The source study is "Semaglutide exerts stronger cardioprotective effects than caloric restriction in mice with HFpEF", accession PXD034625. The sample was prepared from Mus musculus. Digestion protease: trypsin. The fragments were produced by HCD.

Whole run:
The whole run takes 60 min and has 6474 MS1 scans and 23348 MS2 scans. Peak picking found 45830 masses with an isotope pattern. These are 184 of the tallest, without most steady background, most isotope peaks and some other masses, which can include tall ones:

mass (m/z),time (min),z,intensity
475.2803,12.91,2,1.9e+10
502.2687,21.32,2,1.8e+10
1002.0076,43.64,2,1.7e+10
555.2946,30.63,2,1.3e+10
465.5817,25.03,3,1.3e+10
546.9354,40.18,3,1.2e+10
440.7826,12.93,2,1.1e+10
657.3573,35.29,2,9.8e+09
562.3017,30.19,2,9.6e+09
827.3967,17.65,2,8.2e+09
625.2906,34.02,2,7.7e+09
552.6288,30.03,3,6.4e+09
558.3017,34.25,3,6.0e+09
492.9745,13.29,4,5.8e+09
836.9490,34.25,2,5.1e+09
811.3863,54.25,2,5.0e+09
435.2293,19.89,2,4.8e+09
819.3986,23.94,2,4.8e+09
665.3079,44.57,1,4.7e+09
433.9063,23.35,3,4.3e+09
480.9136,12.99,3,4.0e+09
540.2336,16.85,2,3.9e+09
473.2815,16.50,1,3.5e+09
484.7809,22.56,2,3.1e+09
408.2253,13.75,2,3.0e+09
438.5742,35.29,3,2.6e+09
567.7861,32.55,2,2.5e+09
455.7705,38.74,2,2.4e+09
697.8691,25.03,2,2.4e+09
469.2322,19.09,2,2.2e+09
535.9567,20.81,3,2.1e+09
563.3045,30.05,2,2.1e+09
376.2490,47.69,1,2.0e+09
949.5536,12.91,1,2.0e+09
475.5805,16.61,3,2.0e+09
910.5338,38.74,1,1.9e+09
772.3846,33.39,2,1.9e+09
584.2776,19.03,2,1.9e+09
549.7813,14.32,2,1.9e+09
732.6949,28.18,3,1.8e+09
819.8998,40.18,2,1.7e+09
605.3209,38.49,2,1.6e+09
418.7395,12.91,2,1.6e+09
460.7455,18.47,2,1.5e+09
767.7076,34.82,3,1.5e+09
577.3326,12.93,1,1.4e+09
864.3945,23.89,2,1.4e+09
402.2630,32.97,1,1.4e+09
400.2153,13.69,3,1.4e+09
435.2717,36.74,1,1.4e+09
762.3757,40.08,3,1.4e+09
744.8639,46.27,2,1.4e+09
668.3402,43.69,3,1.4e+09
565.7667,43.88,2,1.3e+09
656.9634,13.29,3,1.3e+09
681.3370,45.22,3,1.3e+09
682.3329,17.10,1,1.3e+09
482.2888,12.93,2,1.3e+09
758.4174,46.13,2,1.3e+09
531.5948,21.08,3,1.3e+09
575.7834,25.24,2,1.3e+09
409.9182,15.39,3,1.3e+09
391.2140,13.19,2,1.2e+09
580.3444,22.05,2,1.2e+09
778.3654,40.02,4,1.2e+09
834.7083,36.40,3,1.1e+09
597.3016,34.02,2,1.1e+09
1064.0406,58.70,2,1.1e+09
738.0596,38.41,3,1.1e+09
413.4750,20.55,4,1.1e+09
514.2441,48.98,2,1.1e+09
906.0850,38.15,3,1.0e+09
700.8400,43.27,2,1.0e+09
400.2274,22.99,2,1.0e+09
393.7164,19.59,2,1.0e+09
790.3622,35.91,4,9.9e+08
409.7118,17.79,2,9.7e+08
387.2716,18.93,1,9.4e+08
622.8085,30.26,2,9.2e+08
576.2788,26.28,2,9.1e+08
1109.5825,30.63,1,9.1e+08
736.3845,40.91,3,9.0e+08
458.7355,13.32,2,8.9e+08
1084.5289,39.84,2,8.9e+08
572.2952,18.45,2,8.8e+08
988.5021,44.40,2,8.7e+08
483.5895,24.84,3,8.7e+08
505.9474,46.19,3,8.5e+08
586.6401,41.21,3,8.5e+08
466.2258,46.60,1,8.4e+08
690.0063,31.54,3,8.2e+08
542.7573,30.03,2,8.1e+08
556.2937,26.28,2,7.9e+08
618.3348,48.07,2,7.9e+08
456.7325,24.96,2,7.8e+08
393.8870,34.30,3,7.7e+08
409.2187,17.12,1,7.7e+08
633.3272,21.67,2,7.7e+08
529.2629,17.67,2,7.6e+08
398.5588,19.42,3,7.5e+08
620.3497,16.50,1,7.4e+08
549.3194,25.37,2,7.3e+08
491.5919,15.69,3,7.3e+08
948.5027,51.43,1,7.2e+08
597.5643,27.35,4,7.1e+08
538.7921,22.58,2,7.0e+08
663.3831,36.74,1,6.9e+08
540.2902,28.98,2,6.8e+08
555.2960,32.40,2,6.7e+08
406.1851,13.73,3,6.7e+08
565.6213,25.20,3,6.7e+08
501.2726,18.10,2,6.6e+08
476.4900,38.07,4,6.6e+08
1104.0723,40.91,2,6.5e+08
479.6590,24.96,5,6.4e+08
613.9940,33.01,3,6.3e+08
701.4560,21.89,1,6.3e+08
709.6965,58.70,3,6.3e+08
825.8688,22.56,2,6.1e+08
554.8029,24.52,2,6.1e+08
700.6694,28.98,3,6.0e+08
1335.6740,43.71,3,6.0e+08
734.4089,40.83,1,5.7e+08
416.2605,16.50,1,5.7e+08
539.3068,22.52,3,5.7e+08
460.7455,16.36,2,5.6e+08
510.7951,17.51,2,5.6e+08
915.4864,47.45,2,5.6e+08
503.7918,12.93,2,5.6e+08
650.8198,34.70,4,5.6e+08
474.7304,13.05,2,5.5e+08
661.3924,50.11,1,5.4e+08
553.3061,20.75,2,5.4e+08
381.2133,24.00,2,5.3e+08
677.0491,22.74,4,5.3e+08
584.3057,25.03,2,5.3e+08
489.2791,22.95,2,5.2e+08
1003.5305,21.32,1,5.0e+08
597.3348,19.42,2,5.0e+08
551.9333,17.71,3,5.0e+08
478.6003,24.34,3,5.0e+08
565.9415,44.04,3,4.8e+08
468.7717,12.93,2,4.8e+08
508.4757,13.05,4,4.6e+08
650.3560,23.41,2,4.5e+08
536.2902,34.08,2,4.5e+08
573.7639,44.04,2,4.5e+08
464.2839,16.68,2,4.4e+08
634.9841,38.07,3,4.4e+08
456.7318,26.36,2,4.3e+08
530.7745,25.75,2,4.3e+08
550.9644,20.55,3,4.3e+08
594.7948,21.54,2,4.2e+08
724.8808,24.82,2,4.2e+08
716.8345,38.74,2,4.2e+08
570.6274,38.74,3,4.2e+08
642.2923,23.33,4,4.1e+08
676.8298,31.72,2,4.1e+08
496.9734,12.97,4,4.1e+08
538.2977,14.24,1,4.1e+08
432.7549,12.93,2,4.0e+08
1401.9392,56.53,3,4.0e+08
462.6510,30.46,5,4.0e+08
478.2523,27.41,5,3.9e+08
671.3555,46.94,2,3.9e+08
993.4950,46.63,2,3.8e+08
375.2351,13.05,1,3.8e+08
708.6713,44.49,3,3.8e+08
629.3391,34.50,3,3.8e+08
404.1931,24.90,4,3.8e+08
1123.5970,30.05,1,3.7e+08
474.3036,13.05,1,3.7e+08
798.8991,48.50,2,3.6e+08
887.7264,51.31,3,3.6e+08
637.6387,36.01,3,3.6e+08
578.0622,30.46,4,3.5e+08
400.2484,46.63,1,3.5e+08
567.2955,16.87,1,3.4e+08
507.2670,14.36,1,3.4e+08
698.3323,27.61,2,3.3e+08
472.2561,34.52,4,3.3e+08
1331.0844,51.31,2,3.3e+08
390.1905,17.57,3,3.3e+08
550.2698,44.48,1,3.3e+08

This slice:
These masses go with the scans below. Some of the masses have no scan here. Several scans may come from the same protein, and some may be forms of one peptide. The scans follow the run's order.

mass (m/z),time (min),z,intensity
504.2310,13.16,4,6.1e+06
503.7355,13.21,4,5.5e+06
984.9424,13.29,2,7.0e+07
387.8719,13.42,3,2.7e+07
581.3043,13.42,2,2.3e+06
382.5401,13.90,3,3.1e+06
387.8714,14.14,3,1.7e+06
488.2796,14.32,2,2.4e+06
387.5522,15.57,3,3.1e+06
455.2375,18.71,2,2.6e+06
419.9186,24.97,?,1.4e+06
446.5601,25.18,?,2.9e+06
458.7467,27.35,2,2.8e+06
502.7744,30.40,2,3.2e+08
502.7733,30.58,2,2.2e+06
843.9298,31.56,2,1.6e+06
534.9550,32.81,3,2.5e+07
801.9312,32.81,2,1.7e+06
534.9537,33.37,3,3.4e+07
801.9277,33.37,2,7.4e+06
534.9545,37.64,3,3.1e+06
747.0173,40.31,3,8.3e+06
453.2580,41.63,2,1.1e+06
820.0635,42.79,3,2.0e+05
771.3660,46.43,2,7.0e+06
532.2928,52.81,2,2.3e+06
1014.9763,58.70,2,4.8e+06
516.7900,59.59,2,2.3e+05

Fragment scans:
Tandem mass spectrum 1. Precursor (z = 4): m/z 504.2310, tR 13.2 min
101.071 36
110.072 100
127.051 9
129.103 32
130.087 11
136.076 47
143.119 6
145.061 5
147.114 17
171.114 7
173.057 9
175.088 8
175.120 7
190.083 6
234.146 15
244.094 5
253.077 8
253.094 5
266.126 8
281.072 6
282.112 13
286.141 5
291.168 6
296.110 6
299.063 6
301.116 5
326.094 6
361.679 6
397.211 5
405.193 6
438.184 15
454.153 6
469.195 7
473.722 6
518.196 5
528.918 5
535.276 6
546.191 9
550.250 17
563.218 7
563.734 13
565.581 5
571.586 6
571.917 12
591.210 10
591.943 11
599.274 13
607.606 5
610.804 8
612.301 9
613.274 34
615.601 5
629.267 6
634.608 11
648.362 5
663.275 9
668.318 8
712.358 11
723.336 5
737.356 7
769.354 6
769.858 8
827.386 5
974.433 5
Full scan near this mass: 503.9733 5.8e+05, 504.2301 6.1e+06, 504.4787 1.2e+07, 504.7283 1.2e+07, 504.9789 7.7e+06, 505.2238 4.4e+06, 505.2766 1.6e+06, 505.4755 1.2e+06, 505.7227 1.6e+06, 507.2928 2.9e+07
Top hit: (+27.99)-C(+57.02)HAGHLNGVYHQGGTYSK
Probability correct: 85%
Alternative assignments: anything else (15%)
Identified fragments: 147.114 [y1], 234.146 [y2], 397.211 [y3], 612.301 [y6], 712.358 [y13++], 326.094 [b2], 454.153 [b4], 591.210 [b5], 296.110 [b5++], 438.184 [b8++], 974.433 [b9], 129.103 [y1-H2O], 130.087 [y1-NH3], 723.336 [y7-NH3], 361.679 [y7-H2O++], 629.267 [b11-NH3++], 563.218 [a5], 266.126 [internal HAG], 101.071 [Q immonium], 110.072 [H immonium], 136.076 [Y immonium]

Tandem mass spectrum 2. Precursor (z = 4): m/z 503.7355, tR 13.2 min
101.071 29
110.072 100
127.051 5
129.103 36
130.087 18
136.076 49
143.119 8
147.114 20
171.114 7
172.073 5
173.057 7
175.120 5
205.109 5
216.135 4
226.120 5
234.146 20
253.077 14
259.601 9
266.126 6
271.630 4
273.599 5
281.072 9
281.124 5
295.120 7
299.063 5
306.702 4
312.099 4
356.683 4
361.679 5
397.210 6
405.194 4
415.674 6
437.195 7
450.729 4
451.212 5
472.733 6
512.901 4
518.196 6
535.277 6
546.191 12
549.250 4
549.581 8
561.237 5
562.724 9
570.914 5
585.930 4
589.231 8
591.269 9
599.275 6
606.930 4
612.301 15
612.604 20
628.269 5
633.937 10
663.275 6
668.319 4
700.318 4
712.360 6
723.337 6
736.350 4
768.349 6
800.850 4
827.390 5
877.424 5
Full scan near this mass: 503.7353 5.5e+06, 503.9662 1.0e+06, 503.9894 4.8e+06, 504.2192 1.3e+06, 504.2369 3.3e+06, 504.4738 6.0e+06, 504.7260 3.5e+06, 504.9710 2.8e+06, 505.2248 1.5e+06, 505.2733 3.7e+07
Top hit: (+26.02)-C(+57.02)HAGHLNGVYHQGGTYSK
Probability correct: 30%
Alternative assignments: anything else (70%)
Identified fragments: 147.114 [y1], 234.146 [y2], 397.210 [y3], 612.301 [y6], 877.424 [y8], 712.360 [y13++], 589.231 [b5], 295.120 [b5++], 437.195 [b8++], 129.103 [y1-H2O], 130.087 [y1-NH3], 216.135 [y2-H2O], 723.337 [y7-NH3], 361.679 [y7-H2O++], 561.237 [a5], 172.073 [internal NG], 266.126 [internal HQ], 101.071 [Q immonium], 110.072 [H immonium], 136.076 [Y immonium]

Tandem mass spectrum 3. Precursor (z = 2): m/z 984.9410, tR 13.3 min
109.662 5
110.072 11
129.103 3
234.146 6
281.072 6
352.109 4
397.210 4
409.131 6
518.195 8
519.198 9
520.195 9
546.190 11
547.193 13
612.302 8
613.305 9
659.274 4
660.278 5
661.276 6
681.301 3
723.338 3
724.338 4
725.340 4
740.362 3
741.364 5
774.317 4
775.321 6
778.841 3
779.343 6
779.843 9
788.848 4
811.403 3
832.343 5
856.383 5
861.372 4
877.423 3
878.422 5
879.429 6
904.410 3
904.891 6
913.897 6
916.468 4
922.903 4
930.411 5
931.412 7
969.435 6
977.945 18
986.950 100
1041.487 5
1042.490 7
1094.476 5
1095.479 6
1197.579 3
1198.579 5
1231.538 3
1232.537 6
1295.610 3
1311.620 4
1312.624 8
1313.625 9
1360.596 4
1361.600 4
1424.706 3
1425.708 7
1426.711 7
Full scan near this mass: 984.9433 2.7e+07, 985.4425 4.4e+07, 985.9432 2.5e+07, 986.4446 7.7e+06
Against scan 1, this peptide measures about 45.03 Da lighter. The peaks in common include scan 1's y2, y3 and y6. Shifted by that mass: that scan's b2 to 281.072, b4 to 409.131, b5 to 546.190.
Top hit: C(+39.99)HAGHLNGVYHQGGTYSK
Probability correct: 75%
Alternative assignments: anything else (25%)
Identified fragments: 234.146 [y2], 397.210 [y3], 612.302 [y6], 740.362 [y7], 877.423 [y8], 281.072 [b2], 352.109 [b3], 409.131 [b4], 546.190 [b5], 659.274 [b6], 129.103 [y1-H2O], 723.338 [y7-NH3], 518.195 [a5], 110.072 [H immonium]

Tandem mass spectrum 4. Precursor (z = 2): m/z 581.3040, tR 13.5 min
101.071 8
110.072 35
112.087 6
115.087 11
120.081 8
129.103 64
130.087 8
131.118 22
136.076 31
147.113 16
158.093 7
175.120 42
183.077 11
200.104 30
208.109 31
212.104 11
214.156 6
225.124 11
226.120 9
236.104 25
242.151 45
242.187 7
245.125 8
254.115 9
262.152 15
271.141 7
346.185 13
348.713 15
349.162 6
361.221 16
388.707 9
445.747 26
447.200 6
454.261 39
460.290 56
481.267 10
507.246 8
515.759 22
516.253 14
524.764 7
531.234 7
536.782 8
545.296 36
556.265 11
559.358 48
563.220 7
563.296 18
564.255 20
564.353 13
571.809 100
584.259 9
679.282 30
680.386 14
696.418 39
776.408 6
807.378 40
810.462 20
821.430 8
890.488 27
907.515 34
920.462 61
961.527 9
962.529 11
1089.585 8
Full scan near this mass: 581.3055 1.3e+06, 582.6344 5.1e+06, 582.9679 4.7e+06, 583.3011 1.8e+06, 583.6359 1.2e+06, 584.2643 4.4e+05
Top hit: IQLKDW(+31.99)NGR
Probability correct: 90%
Identified fragments: 175.120 [y1], 346.185 [y3], 564.255 [y4], 679.282 [y5], 807.378 [y6], 920.462 [y7], 524.764 [y8++], 242.151 [b2], 158.093 [y1-NH3], 515.759 [y8-H2O++], 516.253 [y8-NH3++], 225.124 [b2-NH3], 214.156 [a2], 101.071 [Q immonium], 112.087 [R-NH3 immonium]

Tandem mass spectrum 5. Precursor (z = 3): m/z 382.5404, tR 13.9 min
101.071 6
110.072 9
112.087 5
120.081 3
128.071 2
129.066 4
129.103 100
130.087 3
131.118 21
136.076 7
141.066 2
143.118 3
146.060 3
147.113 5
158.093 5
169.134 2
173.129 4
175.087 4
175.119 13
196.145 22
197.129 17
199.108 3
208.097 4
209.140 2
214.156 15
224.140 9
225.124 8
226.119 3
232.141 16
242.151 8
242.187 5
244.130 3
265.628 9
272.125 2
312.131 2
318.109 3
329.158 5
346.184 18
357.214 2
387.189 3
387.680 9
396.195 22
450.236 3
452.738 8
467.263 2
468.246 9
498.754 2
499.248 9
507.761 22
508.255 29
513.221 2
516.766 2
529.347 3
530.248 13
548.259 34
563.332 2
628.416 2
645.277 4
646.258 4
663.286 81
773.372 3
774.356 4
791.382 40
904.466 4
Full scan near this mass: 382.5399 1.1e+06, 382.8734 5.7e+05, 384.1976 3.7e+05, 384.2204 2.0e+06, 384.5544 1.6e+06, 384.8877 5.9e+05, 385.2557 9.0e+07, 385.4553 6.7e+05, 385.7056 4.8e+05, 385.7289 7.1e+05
Compared with scan 4, the neutral mass is about 15.99 Da lighter. Recurring here: scan 4's b2, y1 and y3. Moved by the same mass, divided by the ion's charge: scan 4's y4 to 548.259, y5 to 663.286, y6 to 791.382, y7 to 904.466, y8++ to 516.766.
Top hit: IQLKDW(+15.99)NGR
Probability correct: 90%
Identified fragments: 175.119 [y1], 232.141 [y2], 346.184 [y3], 548.259 [y4], 663.286 [y5], 791.382 [y6], 396.195 [y6++], 904.466 [y7], 452.738 [y7++], 516.766 [y8++], 242.151 [b2], 158.093 [y1-NH3], 329.158 [y3-NH3], 530.248 [y4-H2O], 645.277 [y5-H2O], 646.258 [y5-NH3], 773.372 [y6-H2O], 774.356 [y6-NH3], 387.189 [y6-H2O++], 387.680 [y6-NH3++], 507.761 [y8-H2O++], 508.255 [y8-NH3++], 224.140 [b2-H2O], 225.124 [b2-NH3], 214.156 [a2], 242.187 [internal LK], 244.130 [internal KD], 318.109 [internal DW(+15.99)], 357.214 [internal LKD], 101.071 [Q immonium], 112.087 [R-NH3 immonium]

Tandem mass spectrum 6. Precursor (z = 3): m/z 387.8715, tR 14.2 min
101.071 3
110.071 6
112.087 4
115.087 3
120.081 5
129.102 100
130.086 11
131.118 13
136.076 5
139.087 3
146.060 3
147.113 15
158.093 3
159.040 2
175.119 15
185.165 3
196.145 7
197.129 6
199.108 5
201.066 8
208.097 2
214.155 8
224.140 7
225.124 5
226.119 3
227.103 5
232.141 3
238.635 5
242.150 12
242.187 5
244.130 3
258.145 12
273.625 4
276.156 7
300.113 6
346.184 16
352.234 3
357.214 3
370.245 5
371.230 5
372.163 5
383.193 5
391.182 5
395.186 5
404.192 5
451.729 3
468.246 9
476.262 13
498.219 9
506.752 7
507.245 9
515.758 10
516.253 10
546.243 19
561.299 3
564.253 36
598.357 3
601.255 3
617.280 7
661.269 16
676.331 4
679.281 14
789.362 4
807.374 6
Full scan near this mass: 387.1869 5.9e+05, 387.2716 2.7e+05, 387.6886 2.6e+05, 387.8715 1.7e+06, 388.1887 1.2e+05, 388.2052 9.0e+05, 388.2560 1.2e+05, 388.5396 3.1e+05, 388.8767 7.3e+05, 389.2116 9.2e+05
Same neutral mass as scan 4, at another charge. Recurring here: that scan's b2, y1, y3, y4, y5 and y6.
Top hit: IQLKDW(+31.99)NGR
Probability correct: 90%
Identified fragments: 175.119 [y1], 232.141 [y2], 346.184 [y3], 564.253 [y4], 679.281 [y5], 807.374 [y6], 404.192 [y6++], 242.150 [b2], 598.357 [b5], 158.093 [y1-NH3], 546.243 [y4-H2O], 661.269 [y5-H2O], 789.362 [y6-H2O], 395.186 [y6-H2O++], 451.729 [y7-H2O++], 515.758 [y8-H2O++], 516.253 [y8-NH3++], 224.140 [b2-H2O], 225.124 [b2-NH3], 214.155 [a2], 357.214 [internal LKD], 370.245 [internal QLK], 101.071 [Q immonium], 112.087 [R-NH3 immonium]

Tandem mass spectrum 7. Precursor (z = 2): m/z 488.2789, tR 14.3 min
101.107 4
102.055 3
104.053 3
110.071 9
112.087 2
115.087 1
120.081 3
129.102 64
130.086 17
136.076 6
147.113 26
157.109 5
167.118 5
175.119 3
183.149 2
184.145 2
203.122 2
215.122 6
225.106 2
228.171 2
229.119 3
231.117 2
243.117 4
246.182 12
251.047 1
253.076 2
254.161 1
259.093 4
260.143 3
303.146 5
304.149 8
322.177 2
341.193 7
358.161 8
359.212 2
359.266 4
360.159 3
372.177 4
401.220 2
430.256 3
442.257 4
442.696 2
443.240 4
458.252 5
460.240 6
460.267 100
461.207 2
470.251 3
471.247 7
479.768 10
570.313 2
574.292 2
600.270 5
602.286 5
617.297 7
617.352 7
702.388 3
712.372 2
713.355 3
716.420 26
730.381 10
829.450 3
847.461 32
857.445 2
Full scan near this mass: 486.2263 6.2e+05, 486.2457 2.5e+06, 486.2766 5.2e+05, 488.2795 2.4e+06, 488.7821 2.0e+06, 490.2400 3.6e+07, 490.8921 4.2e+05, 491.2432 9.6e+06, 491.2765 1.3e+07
Top hit: KMVEEIVK
Probability correct: 99%
Identified fragments: 147.113 [y1], 246.182 [y2], 359.266 [y3], 617.352 [y5], 716.420 [y6], 847.461 [y7], 260.143 [b2], 359.212 [b3], 617.297 [b5], 730.381 [b6], 829.450 [b7], 129.102 [y1-H2O], 130.086 [y1-NH3], 228.171 [y2-H2O], 243.117 [b2-NH3], 600.270 [b5-NH3], 712.372 [b6-H2O], 713.355 [b6-NH3], 101.107 [a1], 702.388 [a6], 479.768 [parent-NH3++], 358.161 [internal VEE], 360.159 [internal MVE], 372.177 [internal EEI], 471.247 [internal VEEI], 102.055 [E immonium], 104.053 [M immonium]

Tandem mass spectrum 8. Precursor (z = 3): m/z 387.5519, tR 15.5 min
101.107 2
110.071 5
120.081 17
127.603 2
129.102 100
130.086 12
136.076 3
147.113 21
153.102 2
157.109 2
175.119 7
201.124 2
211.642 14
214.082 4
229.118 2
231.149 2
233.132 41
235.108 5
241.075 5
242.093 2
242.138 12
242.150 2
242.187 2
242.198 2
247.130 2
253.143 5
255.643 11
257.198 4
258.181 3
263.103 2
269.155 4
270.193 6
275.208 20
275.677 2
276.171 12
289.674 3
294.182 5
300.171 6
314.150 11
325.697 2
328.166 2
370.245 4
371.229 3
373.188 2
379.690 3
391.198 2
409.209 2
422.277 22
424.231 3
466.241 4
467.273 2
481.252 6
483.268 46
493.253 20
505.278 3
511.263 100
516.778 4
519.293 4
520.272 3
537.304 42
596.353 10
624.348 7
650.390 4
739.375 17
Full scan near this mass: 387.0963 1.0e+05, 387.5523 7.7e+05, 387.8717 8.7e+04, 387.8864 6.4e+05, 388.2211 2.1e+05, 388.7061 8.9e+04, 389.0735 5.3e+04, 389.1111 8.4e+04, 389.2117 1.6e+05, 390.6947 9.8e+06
Top hit: RID(-18.01)GSLDFKK
Probability correct: 80%
Alternative assignments: RIDGS(-18.01)LDFKK (10%)
Identified fragments, assuming the first: 147.113 [y1], 275.208 [y2], 422.277 [y3], 211.642 [y3++], 537.304 [y4], 269.155 [y4++], 650.390 [y5], 325.697 [y5++], 270.193 [b2], 424.231 [b4], 511.263 [b5], 624.348 [b6], 739.375 [b7], 129.102 [y1-H2O], 130.086 [y1-NH3], 257.198 [y2-H2O], 258.181 [y2-NH3], 519.293 [y4-H2O], 520.272 [y4-NH3], 493.253 [b5-H2O], 247.130 [b5-H2O++], 242.198 [a2], 483.268 [a5], 596.353 [a6], 201.124 [internal SL], 229.118 [internal LD], 235.108 [internal DF-CO], 263.103 [internal DF], 276.171 [internal FK], 391.198 [internal DFK], 101.107 [K immonium], 120.081 [F immonium]

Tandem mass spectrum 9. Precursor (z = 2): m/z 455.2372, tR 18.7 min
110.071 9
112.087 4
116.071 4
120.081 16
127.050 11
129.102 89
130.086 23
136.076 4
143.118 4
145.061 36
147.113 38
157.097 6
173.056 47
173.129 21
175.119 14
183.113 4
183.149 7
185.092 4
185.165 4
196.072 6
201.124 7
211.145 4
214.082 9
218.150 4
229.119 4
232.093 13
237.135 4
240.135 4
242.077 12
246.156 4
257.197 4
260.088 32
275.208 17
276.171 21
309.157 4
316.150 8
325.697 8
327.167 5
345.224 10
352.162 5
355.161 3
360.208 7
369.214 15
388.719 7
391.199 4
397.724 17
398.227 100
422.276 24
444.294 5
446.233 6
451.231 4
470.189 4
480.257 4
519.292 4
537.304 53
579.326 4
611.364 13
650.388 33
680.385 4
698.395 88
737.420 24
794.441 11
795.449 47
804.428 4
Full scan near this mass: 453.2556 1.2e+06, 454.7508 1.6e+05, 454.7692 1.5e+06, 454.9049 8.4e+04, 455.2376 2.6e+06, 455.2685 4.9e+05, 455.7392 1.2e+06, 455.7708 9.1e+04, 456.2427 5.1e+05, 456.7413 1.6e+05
Top hit: DGSLDFKK
Probability correct: 99%
Identified fragments: 147.113 [y1], 275.208 [y2], 422.276 [y3], 537.304 [y4], 650.388 [y5], 325.697 [y5++], 737.420 [y6], 369.214 [y6++], 794.441 [y7], 397.724 [y7++], 173.056 [b2], 260.088 [b3], 129.102 [y1-H2O], 130.086 [y1-NH3], 257.197 [y2-H2O], 519.292 [y4-H2O], 360.208 [y6-H2O++], 388.719 [y7-H2O++], 242.077 [b3-H2O], 355.161 [b4-H2O], 470.189 [b5-H2O], 145.061 [a2], 232.093 [a3], 446.233 [parent-H2O++], 173.129 [internal SL-CO], 183.113 [internal SL-H2O], 201.124 [internal SL], 229.119 [internal LD], 276.171 [internal FK], 316.150 [internal SLD], 391.199 [internal DFK], 120.081 [F immonium]

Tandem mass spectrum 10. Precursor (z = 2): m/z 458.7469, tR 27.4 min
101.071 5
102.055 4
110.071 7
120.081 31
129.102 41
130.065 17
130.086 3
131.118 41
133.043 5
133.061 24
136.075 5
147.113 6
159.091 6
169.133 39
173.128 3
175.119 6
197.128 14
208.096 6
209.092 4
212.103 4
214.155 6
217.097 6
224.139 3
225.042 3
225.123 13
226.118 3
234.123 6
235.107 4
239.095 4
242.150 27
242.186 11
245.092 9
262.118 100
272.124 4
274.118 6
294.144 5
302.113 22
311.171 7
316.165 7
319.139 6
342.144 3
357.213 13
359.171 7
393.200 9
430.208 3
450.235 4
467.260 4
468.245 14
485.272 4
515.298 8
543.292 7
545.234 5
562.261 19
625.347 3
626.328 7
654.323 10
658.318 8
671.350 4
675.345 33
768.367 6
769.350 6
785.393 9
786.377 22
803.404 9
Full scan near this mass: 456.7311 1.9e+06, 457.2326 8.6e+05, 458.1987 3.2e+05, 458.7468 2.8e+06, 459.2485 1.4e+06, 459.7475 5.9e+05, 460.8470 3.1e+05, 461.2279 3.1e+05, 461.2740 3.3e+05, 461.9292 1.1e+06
Relative to scan 5, the neutral mass is about 229.12 Da lighter. Shared peaks include that scan's b2. Moved by the same mass: scan 5's y4 to 319.139 (y2 here), y6 to 562.261 (y4 here), y7 to 675.345 (y5 here).
Top hit: IQLKDWN
Probability correct: 99%
Identified fragments: 133.061 [y1], 319.139 [y2], 562.261 [y4], 675.345 [y5], 803.404 [y6], 242.150 [b2], 302.113 [y2-NH3], 545.234 [y4-NH3], 658.318 [y5-NH3], 785.393 [y6-H2O], 786.377 [y6-NH3], 393.200 [y6-H2O++], 224.139 [b2-H2O], 225.123 [b2-NH3], 214.155 [a2], 450.235 [parent-NH3++], 357.213 [internal LKD], 430.208 [internal KDW], 485.272 [internal QLKD], 543.292 [internal LKDW], 101.071 [Q immonium], 159.091 [W immonium]

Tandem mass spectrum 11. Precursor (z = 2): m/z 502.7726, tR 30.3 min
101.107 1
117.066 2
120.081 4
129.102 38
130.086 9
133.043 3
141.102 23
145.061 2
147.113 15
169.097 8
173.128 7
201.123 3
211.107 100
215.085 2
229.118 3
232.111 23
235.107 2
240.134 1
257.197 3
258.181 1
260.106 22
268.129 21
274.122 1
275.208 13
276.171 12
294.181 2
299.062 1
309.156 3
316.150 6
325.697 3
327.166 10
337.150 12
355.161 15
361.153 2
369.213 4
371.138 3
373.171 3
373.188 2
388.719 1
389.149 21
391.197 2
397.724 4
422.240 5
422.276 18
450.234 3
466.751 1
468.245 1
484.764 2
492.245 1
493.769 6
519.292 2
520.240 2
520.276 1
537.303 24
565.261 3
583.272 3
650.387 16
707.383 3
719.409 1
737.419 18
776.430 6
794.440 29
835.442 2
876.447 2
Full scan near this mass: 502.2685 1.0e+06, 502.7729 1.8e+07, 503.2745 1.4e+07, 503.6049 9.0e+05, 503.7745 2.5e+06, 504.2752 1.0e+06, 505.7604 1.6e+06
Compared with scan 9, this peptide measures about 95.07 Da heavier. The peaks in common include scan 9's y3, y4, y5, y5++, y6, y6++, y7 and y7++. Moved by the same mass: that scan's b2 to 268.129 (b3 here), b3 to 355.161 (b4 here).
Top hit: ID(-18.01)GSLDFKK
Probability correct: 85%
Alternative assignments: anything else (15%)
Identified fragments: 147.113 [y1], 275.208 [y2], 422.276 [y3], 537.303 [y4], 650.387 [y5], 325.697 [y5++], 737.419 [y6], 369.213 [y6++], 794.440 [y7], 397.724 [y7++], 211.107 [b2], 268.129 [b3], 355.161 [b4], 468.245 [b5], 583.272 [b6], 129.102 [y1-H2O], 130.086 [y1-NH3], 257.197 [y2-H2O], 258.181 [y2-NH3], 519.292 [y4-H2O], 520.276 [y4-NH3], 719.409 [y6-H2O], 776.430 [y7-H2O], 388.719 [y7-H2O++], 337.150 [b4-H2O], 450.234 [b5-H2O], 565.261 [b6-H2O], 240.134 [a3], 327.166 [a4], 493.769 [parent-H2O++], 117.066 [internal GS-CO], 145.061 [internal GS], 173.128 [internal SL-CO], 201.123 [internal SL], 229.118 [internal LD], 276.171 [internal FK], 316.150 [internal SLD], 373.171 [internal GSLD], 391.197 [internal DFK], 101.107 [K immonium], 120.081 [F immonium]

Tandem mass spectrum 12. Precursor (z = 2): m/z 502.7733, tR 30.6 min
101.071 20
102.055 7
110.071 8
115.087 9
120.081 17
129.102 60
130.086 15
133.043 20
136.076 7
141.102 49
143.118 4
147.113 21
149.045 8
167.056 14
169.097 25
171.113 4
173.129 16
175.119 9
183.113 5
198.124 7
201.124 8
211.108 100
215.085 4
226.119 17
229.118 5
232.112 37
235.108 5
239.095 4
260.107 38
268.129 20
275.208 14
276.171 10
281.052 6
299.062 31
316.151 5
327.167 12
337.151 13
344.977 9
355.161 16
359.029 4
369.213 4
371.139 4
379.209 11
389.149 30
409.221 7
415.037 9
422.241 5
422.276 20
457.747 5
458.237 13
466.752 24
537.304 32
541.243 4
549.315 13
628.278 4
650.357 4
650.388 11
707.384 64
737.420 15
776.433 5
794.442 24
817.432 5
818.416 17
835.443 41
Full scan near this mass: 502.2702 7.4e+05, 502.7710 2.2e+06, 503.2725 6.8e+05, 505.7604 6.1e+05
The same precursor as scan 11 and at about the same time. Shared peaks include scan 11's y1, y2, y3, y4, y5, y6, y6++ and y7.
Top hit: ID(-18.01)GSLDFKK
Probability correct: 85%
Alternative assignments: anything else (15%)
Identified fragments: 147.113 [y1], 275.208 [y2], 422.276 [y3], 537.304 [y4], 650.388 [y5], 737.420 [y6], 369.213 [y6++], 794.442 [y7], 211.108 [b2], 268.129 [b3], 355.161 [b4], 129.102 [y1-H2O], 130.086 [y1-NH3], 776.433 [y7-H2O], 337.151 [b4-H2O], 183.113 [a2], 327.167 [a4], 316.151 [internal SLD], 120.081 [F immonium]

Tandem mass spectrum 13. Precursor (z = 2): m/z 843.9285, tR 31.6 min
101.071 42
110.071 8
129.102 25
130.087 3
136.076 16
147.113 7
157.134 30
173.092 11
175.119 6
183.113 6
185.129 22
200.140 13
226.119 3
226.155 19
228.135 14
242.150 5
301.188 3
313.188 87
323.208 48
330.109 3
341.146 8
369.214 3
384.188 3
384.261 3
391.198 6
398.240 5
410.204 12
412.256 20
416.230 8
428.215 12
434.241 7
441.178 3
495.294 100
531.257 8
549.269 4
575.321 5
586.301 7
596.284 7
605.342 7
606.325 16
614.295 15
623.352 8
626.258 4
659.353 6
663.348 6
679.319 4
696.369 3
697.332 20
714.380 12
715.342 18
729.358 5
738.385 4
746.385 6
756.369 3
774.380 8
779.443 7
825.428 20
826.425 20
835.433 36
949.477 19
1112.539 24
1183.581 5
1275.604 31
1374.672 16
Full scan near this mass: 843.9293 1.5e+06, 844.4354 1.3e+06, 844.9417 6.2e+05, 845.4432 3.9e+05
Top hit: AIQVYYNPDQPPKPG
Probability correct: 99%
Identified fragments: 173.092 [y2], 301.188 [y3], 398.240 [y4], 495.294 [y5], 623.352 [y6], 835.433 [y8], 1112.539 [y10], 1275.604 [y11], 1374.672 [y12], 185.129 [b2], 313.188 [b3], 412.256 [b4], 575.321 [b5], 738.385 [b6], 949.477 [b8], 606.325 [y6-NH3], 157.134 [a2], 384.261 [a4], 200.140 [internal QV-CO], 226.119 [internal QP], 226.155 [internal PK], 228.135 [internal QV], 242.150 [internal IQ], 323.208 [internal PPK], 341.146 [internal PDQ], 391.198 [internal QVY], 441.178 [internal YYN], 663.348 [internal PDQPPK], 101.071 [Q immonium], 136.076 [Y immonium]

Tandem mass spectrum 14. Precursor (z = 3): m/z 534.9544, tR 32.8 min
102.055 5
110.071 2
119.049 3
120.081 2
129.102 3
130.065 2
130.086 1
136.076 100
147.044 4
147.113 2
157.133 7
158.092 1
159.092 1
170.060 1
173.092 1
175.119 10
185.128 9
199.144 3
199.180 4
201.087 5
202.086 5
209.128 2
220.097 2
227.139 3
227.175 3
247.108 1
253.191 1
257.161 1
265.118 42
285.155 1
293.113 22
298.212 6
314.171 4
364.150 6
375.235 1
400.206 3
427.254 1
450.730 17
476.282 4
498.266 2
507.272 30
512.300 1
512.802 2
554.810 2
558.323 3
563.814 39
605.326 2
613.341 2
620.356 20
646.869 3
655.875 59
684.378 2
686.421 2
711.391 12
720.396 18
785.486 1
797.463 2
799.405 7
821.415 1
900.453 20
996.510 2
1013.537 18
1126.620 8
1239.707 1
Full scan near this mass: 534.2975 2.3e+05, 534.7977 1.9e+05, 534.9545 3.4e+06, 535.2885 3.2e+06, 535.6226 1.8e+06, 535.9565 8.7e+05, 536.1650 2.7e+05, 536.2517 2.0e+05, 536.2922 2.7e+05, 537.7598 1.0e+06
Top hit: YEALLLTH(+57.02)ETSIR
Probability correct: 90%
Identified fragments: 175.119 [y1], 375.235 [y3], 476.282 [y4], 605.326 [y5], 799.405 [y6], 400.206 [y6++], 900.453 [y7], 450.730 [y7++], 1013.537 [y8], 507.272 [y8++], 1126.620 [y9], 563.814 [y9++], 1239.707 [y10], 620.356 [y10++], 655.875 [y11++], 720.396 [y12++], 293.113 [b2], 364.150 [b3], 158.092 [y1-NH3], 996.510 [y8-NH3], 498.266 [y8-H2O++], 554.810 [y9-H2O++], 646.869 [y11-H2O++], 711.391 [y12-H2O++], 265.118 [a2], 157.133 [internal AL-CO], 173.092 [internal EA-CO], 185.128 [internal AL], 199.180 [internal LL-CO], 201.087 [internal EA], 227.175 [internal LL], 298.212 [internal ALL], 314.171 [internal EAL], 427.254 [internal EALL], 102.055 [E immonium], 110.071 [H immonium], 136.076 [Y immonium]

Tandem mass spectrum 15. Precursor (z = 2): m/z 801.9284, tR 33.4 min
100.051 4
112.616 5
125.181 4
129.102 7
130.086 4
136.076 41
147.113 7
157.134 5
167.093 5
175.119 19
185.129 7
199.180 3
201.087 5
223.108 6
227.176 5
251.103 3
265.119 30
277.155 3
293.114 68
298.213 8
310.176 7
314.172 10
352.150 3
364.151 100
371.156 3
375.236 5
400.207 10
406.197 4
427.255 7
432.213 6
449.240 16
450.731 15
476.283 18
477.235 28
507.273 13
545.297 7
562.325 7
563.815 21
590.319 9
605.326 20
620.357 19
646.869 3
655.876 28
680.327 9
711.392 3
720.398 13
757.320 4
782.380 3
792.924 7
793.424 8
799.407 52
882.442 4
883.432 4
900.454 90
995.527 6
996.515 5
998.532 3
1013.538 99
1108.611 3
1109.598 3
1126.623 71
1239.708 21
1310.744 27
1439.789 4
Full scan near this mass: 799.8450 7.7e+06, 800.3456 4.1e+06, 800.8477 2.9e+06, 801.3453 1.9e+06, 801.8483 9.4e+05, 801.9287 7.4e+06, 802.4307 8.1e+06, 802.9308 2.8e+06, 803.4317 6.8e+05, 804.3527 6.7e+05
Same neutral mass as scan 14, at another charge. Shared peaks include scan 14's y8, y8++, y9, y9++, y10, y10++, y11++ and y12++.
Top hit: YEALLLTH(+57.02)ETSIR
Probability correct: 90%
Identified fragments: 175.119 [y1], 375.236 [y3], 476.283 [y4], 605.326 [y5], 799.407 [y6], 400.207 [y6++], 900.454 [y7], 450.731 [y7++], 1013.538 [y8], 507.273 [y8++], 1126.623 [y9], 563.815 [y9++], 1239.708 [y10], 620.357 [y10++], 1310.744 [y11], 655.876 [y11++], 1439.789 [y12], 720.398 [y12++], 293.114 [b2], 364.151 [b3], 477.235 [b4], 590.319 [b5], 998.532 [b8], 782.380 [y6-NH3], 882.442 [y7-H2O], 883.432 [y7-NH3], 995.527 [y8-H2O], 996.515 [y8-NH3], 1108.611 [y9-H2O], 1109.598 [y9-NH3], 646.869 [y11-H2O++], 711.392 [y12-H2O++], 265.119 [a2], 449.240 [a4], 562.325 [a5], 792.924 [parent-H2O++], 157.134 [internal AL-CO], 185.129 [internal AL], 199.180 [internal LL-CO], 201.087 [internal EA], 227.176 [internal LL], 298.213 [internal ALL], 314.172 [internal EAL], 427.255 [internal EALL], 136.076 [Y immonium], 793.424 [parent-H2O++ isotope]

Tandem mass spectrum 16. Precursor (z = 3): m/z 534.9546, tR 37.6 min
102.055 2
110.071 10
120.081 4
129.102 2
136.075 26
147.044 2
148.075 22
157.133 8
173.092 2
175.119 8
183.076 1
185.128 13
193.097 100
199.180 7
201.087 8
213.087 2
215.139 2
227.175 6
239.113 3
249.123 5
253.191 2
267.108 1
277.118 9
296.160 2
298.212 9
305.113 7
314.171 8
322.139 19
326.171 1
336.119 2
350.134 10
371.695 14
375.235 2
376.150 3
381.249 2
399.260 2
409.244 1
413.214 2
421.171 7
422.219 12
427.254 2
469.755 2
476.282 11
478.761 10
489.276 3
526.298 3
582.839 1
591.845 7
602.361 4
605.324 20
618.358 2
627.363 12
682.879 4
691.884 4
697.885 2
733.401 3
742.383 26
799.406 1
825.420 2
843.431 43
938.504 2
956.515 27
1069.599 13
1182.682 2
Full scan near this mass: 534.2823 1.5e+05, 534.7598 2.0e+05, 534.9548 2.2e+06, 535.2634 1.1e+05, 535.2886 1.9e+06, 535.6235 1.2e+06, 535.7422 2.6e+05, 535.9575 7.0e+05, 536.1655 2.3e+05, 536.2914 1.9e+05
The same neutral mass as scan 15, in a different charge state, but 4 min later. A modification may sit on another residue here, which would move the fragments between the two sites. The peaks in common include that scan's y1, y3, y4 and y5.
Top hit: (+57.02)-YEALLLTHETSIR
Probability correct: 80%
Alternative assignments: YE(+57.02)ALLLTHETSIR (10%); anything else (10%)
Identified fragments, assuming the first: 175.119 [y1], 375.235 [y3], 476.282 [y4], 605.324 [y5], 742.383 [y6], 371.695 [y6++], 843.431 [y7], 422.219 [y7++], 956.515 [y8], 478.761 [y8++], 1069.599 [y9], 1182.682 [y10], 591.845 [y10++], 627.363 [y11++], 691.884 [y12++], 350.134 [b2], 421.171 [b3], 825.420 [y7-H2O], 413.214 [y7-H2O++], 938.504 [y8-H2O], 469.755 [y8-H2O++], 526.298 [y9-H2O++], 582.839 [y10-H2O++], 618.358 [y11-H2O++], 682.879 [y12-H2O++], 193.097 [a1], 322.139 [a2], 157.133 [internal AL-CO], 173.092 [internal EA-CO], 183.076 [internal EA-H2O], 185.128 [internal AL], 199.180 [internal LL-CO], 201.087 [internal EA], 215.139 [internal LT], 227.175 [internal LL], 239.113 [internal TH], 267.108 [internal HE], 296.160 [internal EAL-H2O], 298.212 [internal ALL], 314.171 [internal EAL], 427.254 [internal EALL], 102.055 [E immonium], 110.071 [H immonium], 136.075 [Y immonium]

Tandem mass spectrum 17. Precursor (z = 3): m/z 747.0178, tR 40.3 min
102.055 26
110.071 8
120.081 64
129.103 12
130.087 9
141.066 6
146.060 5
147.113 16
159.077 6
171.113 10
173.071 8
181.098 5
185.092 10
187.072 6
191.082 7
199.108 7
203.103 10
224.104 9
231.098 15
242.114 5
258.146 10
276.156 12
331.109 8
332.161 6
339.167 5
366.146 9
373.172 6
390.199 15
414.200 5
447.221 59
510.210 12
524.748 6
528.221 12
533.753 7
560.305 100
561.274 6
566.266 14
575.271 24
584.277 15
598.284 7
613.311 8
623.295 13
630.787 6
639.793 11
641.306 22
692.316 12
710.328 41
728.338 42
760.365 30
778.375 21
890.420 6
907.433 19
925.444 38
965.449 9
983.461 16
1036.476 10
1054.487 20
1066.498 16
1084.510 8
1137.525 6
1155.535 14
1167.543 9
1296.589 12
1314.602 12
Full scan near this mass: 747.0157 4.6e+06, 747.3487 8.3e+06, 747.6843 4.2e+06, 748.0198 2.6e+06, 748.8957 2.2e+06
Top hit: EGFGHLSPTGTTEFW(+31.99)LGNEK
Probability correct: 90%
Identified fragments: 147.113 [y1], 276.156 [y2], 390.199 [y3], 447.221 [y4], 560.305 [y5], 778.375 [y6], 925.444 [y7], 1054.487 [y8], 1155.535 [y9], 187.072 [b2], 528.221 [b5], 641.306 [b6], 728.338 [b7], 983.461 [b10], 1084.510 [b11], 1314.602 [b13], 129.103 [y1-H2O], 130.087 [y1-NH3], 258.146 [y2-H2O], 373.172 [y3-NH3], 760.365 [y6-H2O], 907.433 [y7-H2O], 1036.476 [y8-H2O], 1137.525 [y9-H2O], 510.210 [b5-H2O], 623.295 [b6-H2O], 710.328 [b7-H2O], 965.449 [b10-H2O], 1066.498 [b11-H2O], 533.753 [b11-H2O++], 1167.543 [b12-H2O], 584.277 [b12-H2O++], 1296.589 [b13-H2O], 102.055 [a1], 159.077 [a2], 613.311 [a6], 171.113 [internal LG], 181.098 [internal PT-H2O], 185.092 [internal SP], 199.108 [internal PT], 203.103 [internal TT], 231.098 [internal TE], 332.161 [internal W(+31.99)L], 366.146 [internal FW(+31.99)], 414.200 [internal LGNE], 110.071 [H immonium], 120.081 [F immonium]

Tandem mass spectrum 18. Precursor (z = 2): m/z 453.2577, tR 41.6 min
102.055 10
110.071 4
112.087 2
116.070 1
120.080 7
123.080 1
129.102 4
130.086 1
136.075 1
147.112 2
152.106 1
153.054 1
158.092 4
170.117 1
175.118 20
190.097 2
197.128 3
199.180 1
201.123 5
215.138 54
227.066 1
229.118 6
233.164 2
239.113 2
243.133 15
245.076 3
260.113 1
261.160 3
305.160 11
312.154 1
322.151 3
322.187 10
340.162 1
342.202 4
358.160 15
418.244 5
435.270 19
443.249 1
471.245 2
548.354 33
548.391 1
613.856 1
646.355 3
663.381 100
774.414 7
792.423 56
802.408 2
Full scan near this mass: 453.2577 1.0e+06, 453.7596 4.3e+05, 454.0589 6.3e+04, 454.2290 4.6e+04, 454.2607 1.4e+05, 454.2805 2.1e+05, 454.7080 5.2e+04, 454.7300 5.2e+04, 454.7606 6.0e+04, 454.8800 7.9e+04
Top hit: LEDILFR
Probability correct: 99%
Identified fragments: 175.118 [y1], 322.187 [y2], 435.270 [y3], 548.354 [y4], 663.381 [y5], 792.423 [y6], 243.133 [b2], 358.160 [b3], 471.245 [b4], 158.092 [y1-NH3], 305.160 [y2-NH3], 418.244 [y3-NH3], 646.355 [y5-NH3], 774.414 [y6-H2O], 215.138 [a2], 443.249 [a4], 201.123 [internal DI-CO], 227.066 [internal ED-H2O], 229.118 [internal DI], 233.164 [internal LF-CO], 245.076 [internal ED], 261.160 [internal LF], 342.202 [internal DIL], 102.055 [E immonium], 112.087 [R-NH3 immonium], 120.080 [F immonium]

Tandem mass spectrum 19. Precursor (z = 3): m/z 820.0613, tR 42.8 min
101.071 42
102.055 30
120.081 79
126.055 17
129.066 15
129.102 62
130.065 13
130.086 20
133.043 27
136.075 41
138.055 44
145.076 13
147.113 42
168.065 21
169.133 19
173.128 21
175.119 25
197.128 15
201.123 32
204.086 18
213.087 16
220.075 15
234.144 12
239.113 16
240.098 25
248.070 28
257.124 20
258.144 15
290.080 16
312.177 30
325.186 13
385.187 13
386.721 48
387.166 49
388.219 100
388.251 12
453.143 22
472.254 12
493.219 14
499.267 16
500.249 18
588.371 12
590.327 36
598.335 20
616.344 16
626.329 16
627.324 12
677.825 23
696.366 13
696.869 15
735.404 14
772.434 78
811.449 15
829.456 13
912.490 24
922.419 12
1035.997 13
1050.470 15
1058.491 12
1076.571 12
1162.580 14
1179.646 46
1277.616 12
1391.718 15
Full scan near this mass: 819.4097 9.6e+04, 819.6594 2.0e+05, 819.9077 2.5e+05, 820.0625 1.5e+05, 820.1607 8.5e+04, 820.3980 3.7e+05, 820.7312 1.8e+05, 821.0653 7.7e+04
Top hit: QQFLVYC(+57.02)EIDGSGNGW(+15.99)TVLQK
Probability correct: 40%
Alternative assignments: anything else (60%)
Identified fragments: 147.113 [y1], 388.251 [y3], 588.371 [y5], 1162.580 [y11], 1277.616 [y12], 257.124 [b2], 616.344 [b5], 129.102 [y1-H2O], 130.086 [y1-NH3], 258.144 [y2-NH3], 772.434 [y6-H2O], 386.721 [y6-H2O++], 829.456 [y7-H2O], 472.254 [y8-H2O++], 239.113 [b2-H2O], 240.098 [b2-NH3], 387.166 [b3-NH3], 499.267 [b4-H2O], 500.249 [b4-NH3], 598.335 [b5-H2O], 922.419 [b7-NH3], 1050.470 [b8-H2O], 101.071 [a1], 173.128 [internal TV-CO], 201.123 [internal TV], 290.080 [internal C(+57.02)E], 453.143 [internal YC(+57.02)E], 102.055 [E immonium], 120.081 [F immonium], 133.043 [C(cam) immonium], 136.075 [Y immonium]

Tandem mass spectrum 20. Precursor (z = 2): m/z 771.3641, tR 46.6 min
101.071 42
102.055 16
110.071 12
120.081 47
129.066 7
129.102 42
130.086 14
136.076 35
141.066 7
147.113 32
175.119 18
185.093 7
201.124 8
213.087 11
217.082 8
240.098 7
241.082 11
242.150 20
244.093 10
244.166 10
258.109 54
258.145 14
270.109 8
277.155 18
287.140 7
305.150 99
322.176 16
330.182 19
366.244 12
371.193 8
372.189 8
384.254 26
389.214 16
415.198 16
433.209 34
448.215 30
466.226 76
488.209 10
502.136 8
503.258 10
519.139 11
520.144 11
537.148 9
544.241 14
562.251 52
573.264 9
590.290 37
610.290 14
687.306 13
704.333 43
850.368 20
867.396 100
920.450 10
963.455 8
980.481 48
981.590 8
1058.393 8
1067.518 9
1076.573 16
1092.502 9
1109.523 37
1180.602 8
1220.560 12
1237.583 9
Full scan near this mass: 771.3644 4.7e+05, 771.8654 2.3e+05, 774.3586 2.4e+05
Top hit: (+27.99)-YLQEIYNSNNQK
Probability correct: 80%
Alternative assignments: anything else (20%)
Identified fragments: 147.113 [y1], 389.214 [y3], 503.258 [y4], 590.290 [y5], 704.333 [y6], 867.396 [y7], 980.481 [y8], 1109.523 [y9], 1237.583 [y10], 305.150 [b2], 433.209 [b3], 562.251 [b4], 129.102 [y1-H2O], 130.086 [y1-NH3], 258.145 [y2-NH3], 372.189 [y3-NH3], 573.264 [y5-NH3], 687.306 [y6-NH3], 850.368 [y7-NH3], 963.455 [y8-NH3], 1092.502 [y9-NH3], 1220.560 [y10-NH3], 610.290 [y10-H2O++], 287.140 [b2-H2O], 415.198 [b3-H2O], 544.241 [b4-H2O], 277.155 [a2], 240.098 [internal QE-H2O], 242.150 [internal LQ], 258.109 [internal QE], 371.193 [internal LQE], 101.071 [Q immonium], 102.055 [E immonium], 136.076 [Y immonium]

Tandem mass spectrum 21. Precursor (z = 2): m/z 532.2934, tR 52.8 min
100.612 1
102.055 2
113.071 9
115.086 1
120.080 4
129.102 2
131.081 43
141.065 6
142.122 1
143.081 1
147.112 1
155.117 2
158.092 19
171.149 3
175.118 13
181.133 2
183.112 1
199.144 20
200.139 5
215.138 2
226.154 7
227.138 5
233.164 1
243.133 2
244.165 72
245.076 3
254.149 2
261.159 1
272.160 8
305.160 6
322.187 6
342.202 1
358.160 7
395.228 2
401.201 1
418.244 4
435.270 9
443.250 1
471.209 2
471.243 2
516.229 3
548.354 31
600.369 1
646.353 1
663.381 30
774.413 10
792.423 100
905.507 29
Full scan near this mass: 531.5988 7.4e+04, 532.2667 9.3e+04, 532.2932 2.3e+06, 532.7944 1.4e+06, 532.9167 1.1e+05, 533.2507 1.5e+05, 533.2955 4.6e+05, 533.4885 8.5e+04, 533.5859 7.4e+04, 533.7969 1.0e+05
Against scan 18, this peptide measures about 158.07 Da heavier. Shared peaks include scan 18's y1, y2, y3, y4, y5 and y6. Shifted by that mass: that scan's b2 to 401.201 (b3 here), b3 to 516.229 (b4 here).
Top hit: (+57.02)-TLEDILFR
Probability correct: 90%
Identified fragments: 175.118 [y1], 322.187 [y2], 435.270 [y3], 548.354 [y4], 663.381 [y5], 792.423 [y6], 905.507 [y7], 272.160 [b2], 401.201 [b3], 516.229 [b4], 158.092 [y1-NH3], 305.160 [y2-NH3], 418.244 [y3-NH3], 646.353 [y5-NH3], 774.413 [y6-H2O], 254.149 [b2-H2O], 131.081 [a1], 244.165 [a2], 215.138 [internal LE-CO], 233.164 [internal LF-CO], 243.133 [internal LE], 245.076 [internal ED], 261.159 [internal LF], 342.202 [internal DIL], 358.160 [internal LED], 471.243 [internal LEDI], 102.055 [E immonium], 120.080 [F immonium]

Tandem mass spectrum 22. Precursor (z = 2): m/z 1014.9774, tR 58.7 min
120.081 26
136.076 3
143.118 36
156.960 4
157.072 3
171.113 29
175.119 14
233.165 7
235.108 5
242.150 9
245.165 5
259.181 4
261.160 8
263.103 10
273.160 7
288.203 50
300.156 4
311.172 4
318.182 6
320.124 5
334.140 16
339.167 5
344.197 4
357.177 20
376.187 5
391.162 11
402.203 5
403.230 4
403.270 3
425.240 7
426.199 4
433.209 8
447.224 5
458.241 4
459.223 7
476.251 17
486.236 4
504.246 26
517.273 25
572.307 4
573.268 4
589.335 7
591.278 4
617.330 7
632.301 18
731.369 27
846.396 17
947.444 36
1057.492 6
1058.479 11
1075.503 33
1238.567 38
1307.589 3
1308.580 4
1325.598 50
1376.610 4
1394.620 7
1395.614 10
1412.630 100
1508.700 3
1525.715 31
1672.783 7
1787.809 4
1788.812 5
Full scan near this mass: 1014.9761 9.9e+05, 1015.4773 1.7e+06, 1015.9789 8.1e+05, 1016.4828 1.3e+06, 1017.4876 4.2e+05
Top hit: GIADFLSSYQTDVDNDLR
Probability correct: 99%
Identified fragments: 175.119 [y1], 288.203 [y2], 403.230 [y3], 517.273 [y4], 632.301 [y5], 731.369 [y6], 846.396 [y7], 947.444 [y8], 1075.503 [y9], 1238.567 [y10], 1325.598 [y11], 1412.630 [y12], 1525.715 [y13], 1672.783 [y14], 1787.809 [y15], 171.113 [b2], 242.150 [b3], 357.177 [b4], 504.246 [b5], 617.330 [b6], 1057.492 [y9-H2O], 1058.479 [y9-NH3], 1307.589 [y11-H2O], 1308.580 [y11-NH3], 1394.620 [y12-H2O], 1395.614 [y12-NH3], 1508.700 [y13-NH3], 339.167 [b4-H2O], 486.236 [b5-H2O], 143.118 [a2], 476.251 [a5], 589.335 [a6], 233.165 [internal FL-CO], 235.108 [internal DF-CO], 261.160 [internal FL], 263.103 [internal DF], 300.156 [internal IAD], 334.140 [internal ADF], 376.187 [internal DFL], 447.224 [internal IADF], 120.081 [F immonium], 136.076 [Y immonium], 1788.812 [y15 isotope]

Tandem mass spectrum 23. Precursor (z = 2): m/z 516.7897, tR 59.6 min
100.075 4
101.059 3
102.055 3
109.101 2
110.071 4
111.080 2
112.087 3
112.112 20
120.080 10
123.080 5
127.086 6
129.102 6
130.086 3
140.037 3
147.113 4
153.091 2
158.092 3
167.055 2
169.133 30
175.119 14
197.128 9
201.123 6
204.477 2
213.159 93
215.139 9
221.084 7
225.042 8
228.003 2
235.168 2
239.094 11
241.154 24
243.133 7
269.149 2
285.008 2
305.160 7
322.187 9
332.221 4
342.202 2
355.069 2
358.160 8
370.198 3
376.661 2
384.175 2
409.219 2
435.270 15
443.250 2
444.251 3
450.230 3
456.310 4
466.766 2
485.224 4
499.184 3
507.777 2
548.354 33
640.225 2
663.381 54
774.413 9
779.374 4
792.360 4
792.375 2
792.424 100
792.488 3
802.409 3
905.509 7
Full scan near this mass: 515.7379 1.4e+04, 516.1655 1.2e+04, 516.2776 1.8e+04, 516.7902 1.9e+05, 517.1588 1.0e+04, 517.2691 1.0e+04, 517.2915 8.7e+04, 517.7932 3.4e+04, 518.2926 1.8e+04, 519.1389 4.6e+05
Relative to scan 21, the neutral mass is about 31.01 Da lighter. The peaks in common include that scan's y1, y2, y3, y4, y5, y6 and y7. Shifted by that mass: that scan's b2 to 241.154, b3 to 370.198, b4 to 485.224.
Top hit: (+26.02)-TLEDILFR
Probability correct: 85%
Alternative assignments: anything else (15%)
Identified fragments: 175.119 [y1], 322.187 [y2], 435.270 [y3], 548.354 [y4], 663.381 [y5], 792.424 [y6], 905.509 [y7], 241.154 [b2], 370.198 [b3], 485.224 [b4], 158.092 [y1-NH3], 305.160 [y2-NH3], 774.413 [y6-H2O], 444.251 [y7-H2O++], 100.075 [a1], 213.159 [a2], 342.202 [a3], 215.139 [internal LE-CO], 243.133 [internal LE], 358.160 [internal LED], 102.055 [E immonium], 112.087 [R-NH3 immonium], 120.080 [F immonium]

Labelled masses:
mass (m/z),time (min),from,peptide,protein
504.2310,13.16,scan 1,(+27.99)-C(+57.02)HAGHLNGVYHQGGTYSK,Fgg
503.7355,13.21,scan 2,(+26.02)-C(+57.02)HAGHLNGVYHQGGTYSK (only a guess),"Fgg, if the peptide is right"
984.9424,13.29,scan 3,C(+39.99)HAGHLNGVYHQGGTYSK (uncertain),"Fgg, if the peptide is right"
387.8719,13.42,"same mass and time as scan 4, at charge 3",IQLKDW(+31.99)NGR,Fgg
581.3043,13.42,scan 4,IQLKDW(+31.99)NGR,Fgg
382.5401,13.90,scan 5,IQLKDW(+15.99)NGR,Fgg
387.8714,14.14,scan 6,IQLKDW(+31.99)NGR,Fgg
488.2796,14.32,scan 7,KMVEEIVK,Fgg
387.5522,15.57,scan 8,RID(-18.01)GSLDFKK (site uncertain),Fgg
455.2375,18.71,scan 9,DGSLDFKK,Fgg
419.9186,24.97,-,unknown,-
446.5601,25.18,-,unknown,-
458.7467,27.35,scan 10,IQLKDWN,Fgg
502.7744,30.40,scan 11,ID(-18.01)GSLDFKK,Fgg
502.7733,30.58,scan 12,ID(-18.01)GSLDFKK,Fgg
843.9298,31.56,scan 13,AIQVYYNPDQPPKPG,Fgg
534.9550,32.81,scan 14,YEALLLTH(+57.02)ETSIR,Fgg
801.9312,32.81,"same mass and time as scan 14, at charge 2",YEALLLTH(+57.02)ETSIR,Fgg
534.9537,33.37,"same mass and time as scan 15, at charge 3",YEALLLTH(+57.02)ETSIR,Fgg
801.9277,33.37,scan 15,YEALLLTH(+57.02)ETSIR,Fgg
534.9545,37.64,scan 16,(+57.02)-YEALLLTHETSIR (site uncertain),Fgg
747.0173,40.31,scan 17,EGFGHLSPTGTTEFW(+31.99)LGNEK,Fgg
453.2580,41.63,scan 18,LEDILFR,Fgg
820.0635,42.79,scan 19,QQFLVYC(+57.02)EIDGSGNGW(+15.99)TVLQK (only a guess),"Fgg, if the peptide is right"
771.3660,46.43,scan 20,(+27.99)-YLQEIYNSNNQK (uncertain),"Fgg, if the peptide is right"
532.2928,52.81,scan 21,(+57.02)-TLEDILFR,Fgg
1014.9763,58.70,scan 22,GIADFLSSYQTDVDNDLR,Fgg
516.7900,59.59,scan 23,(+26.02)-TLEDILFR,Fgg

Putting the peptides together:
- Scans 1, 4, 5, 6, 7, 8, 9, 10, 11, 12, 13, 14, 15, 16, 17, 18, 21, 22 and 23: 13 peptides of Fibrinogen gamma chain (Fgg, Q8VCM7). These scans cover residues 49-74, 88-102, 113-133, 222-231, 238-257, 273-281 and 364-381 of its 436 residues. Scans 2, 3, 19 and 20 may belong here too.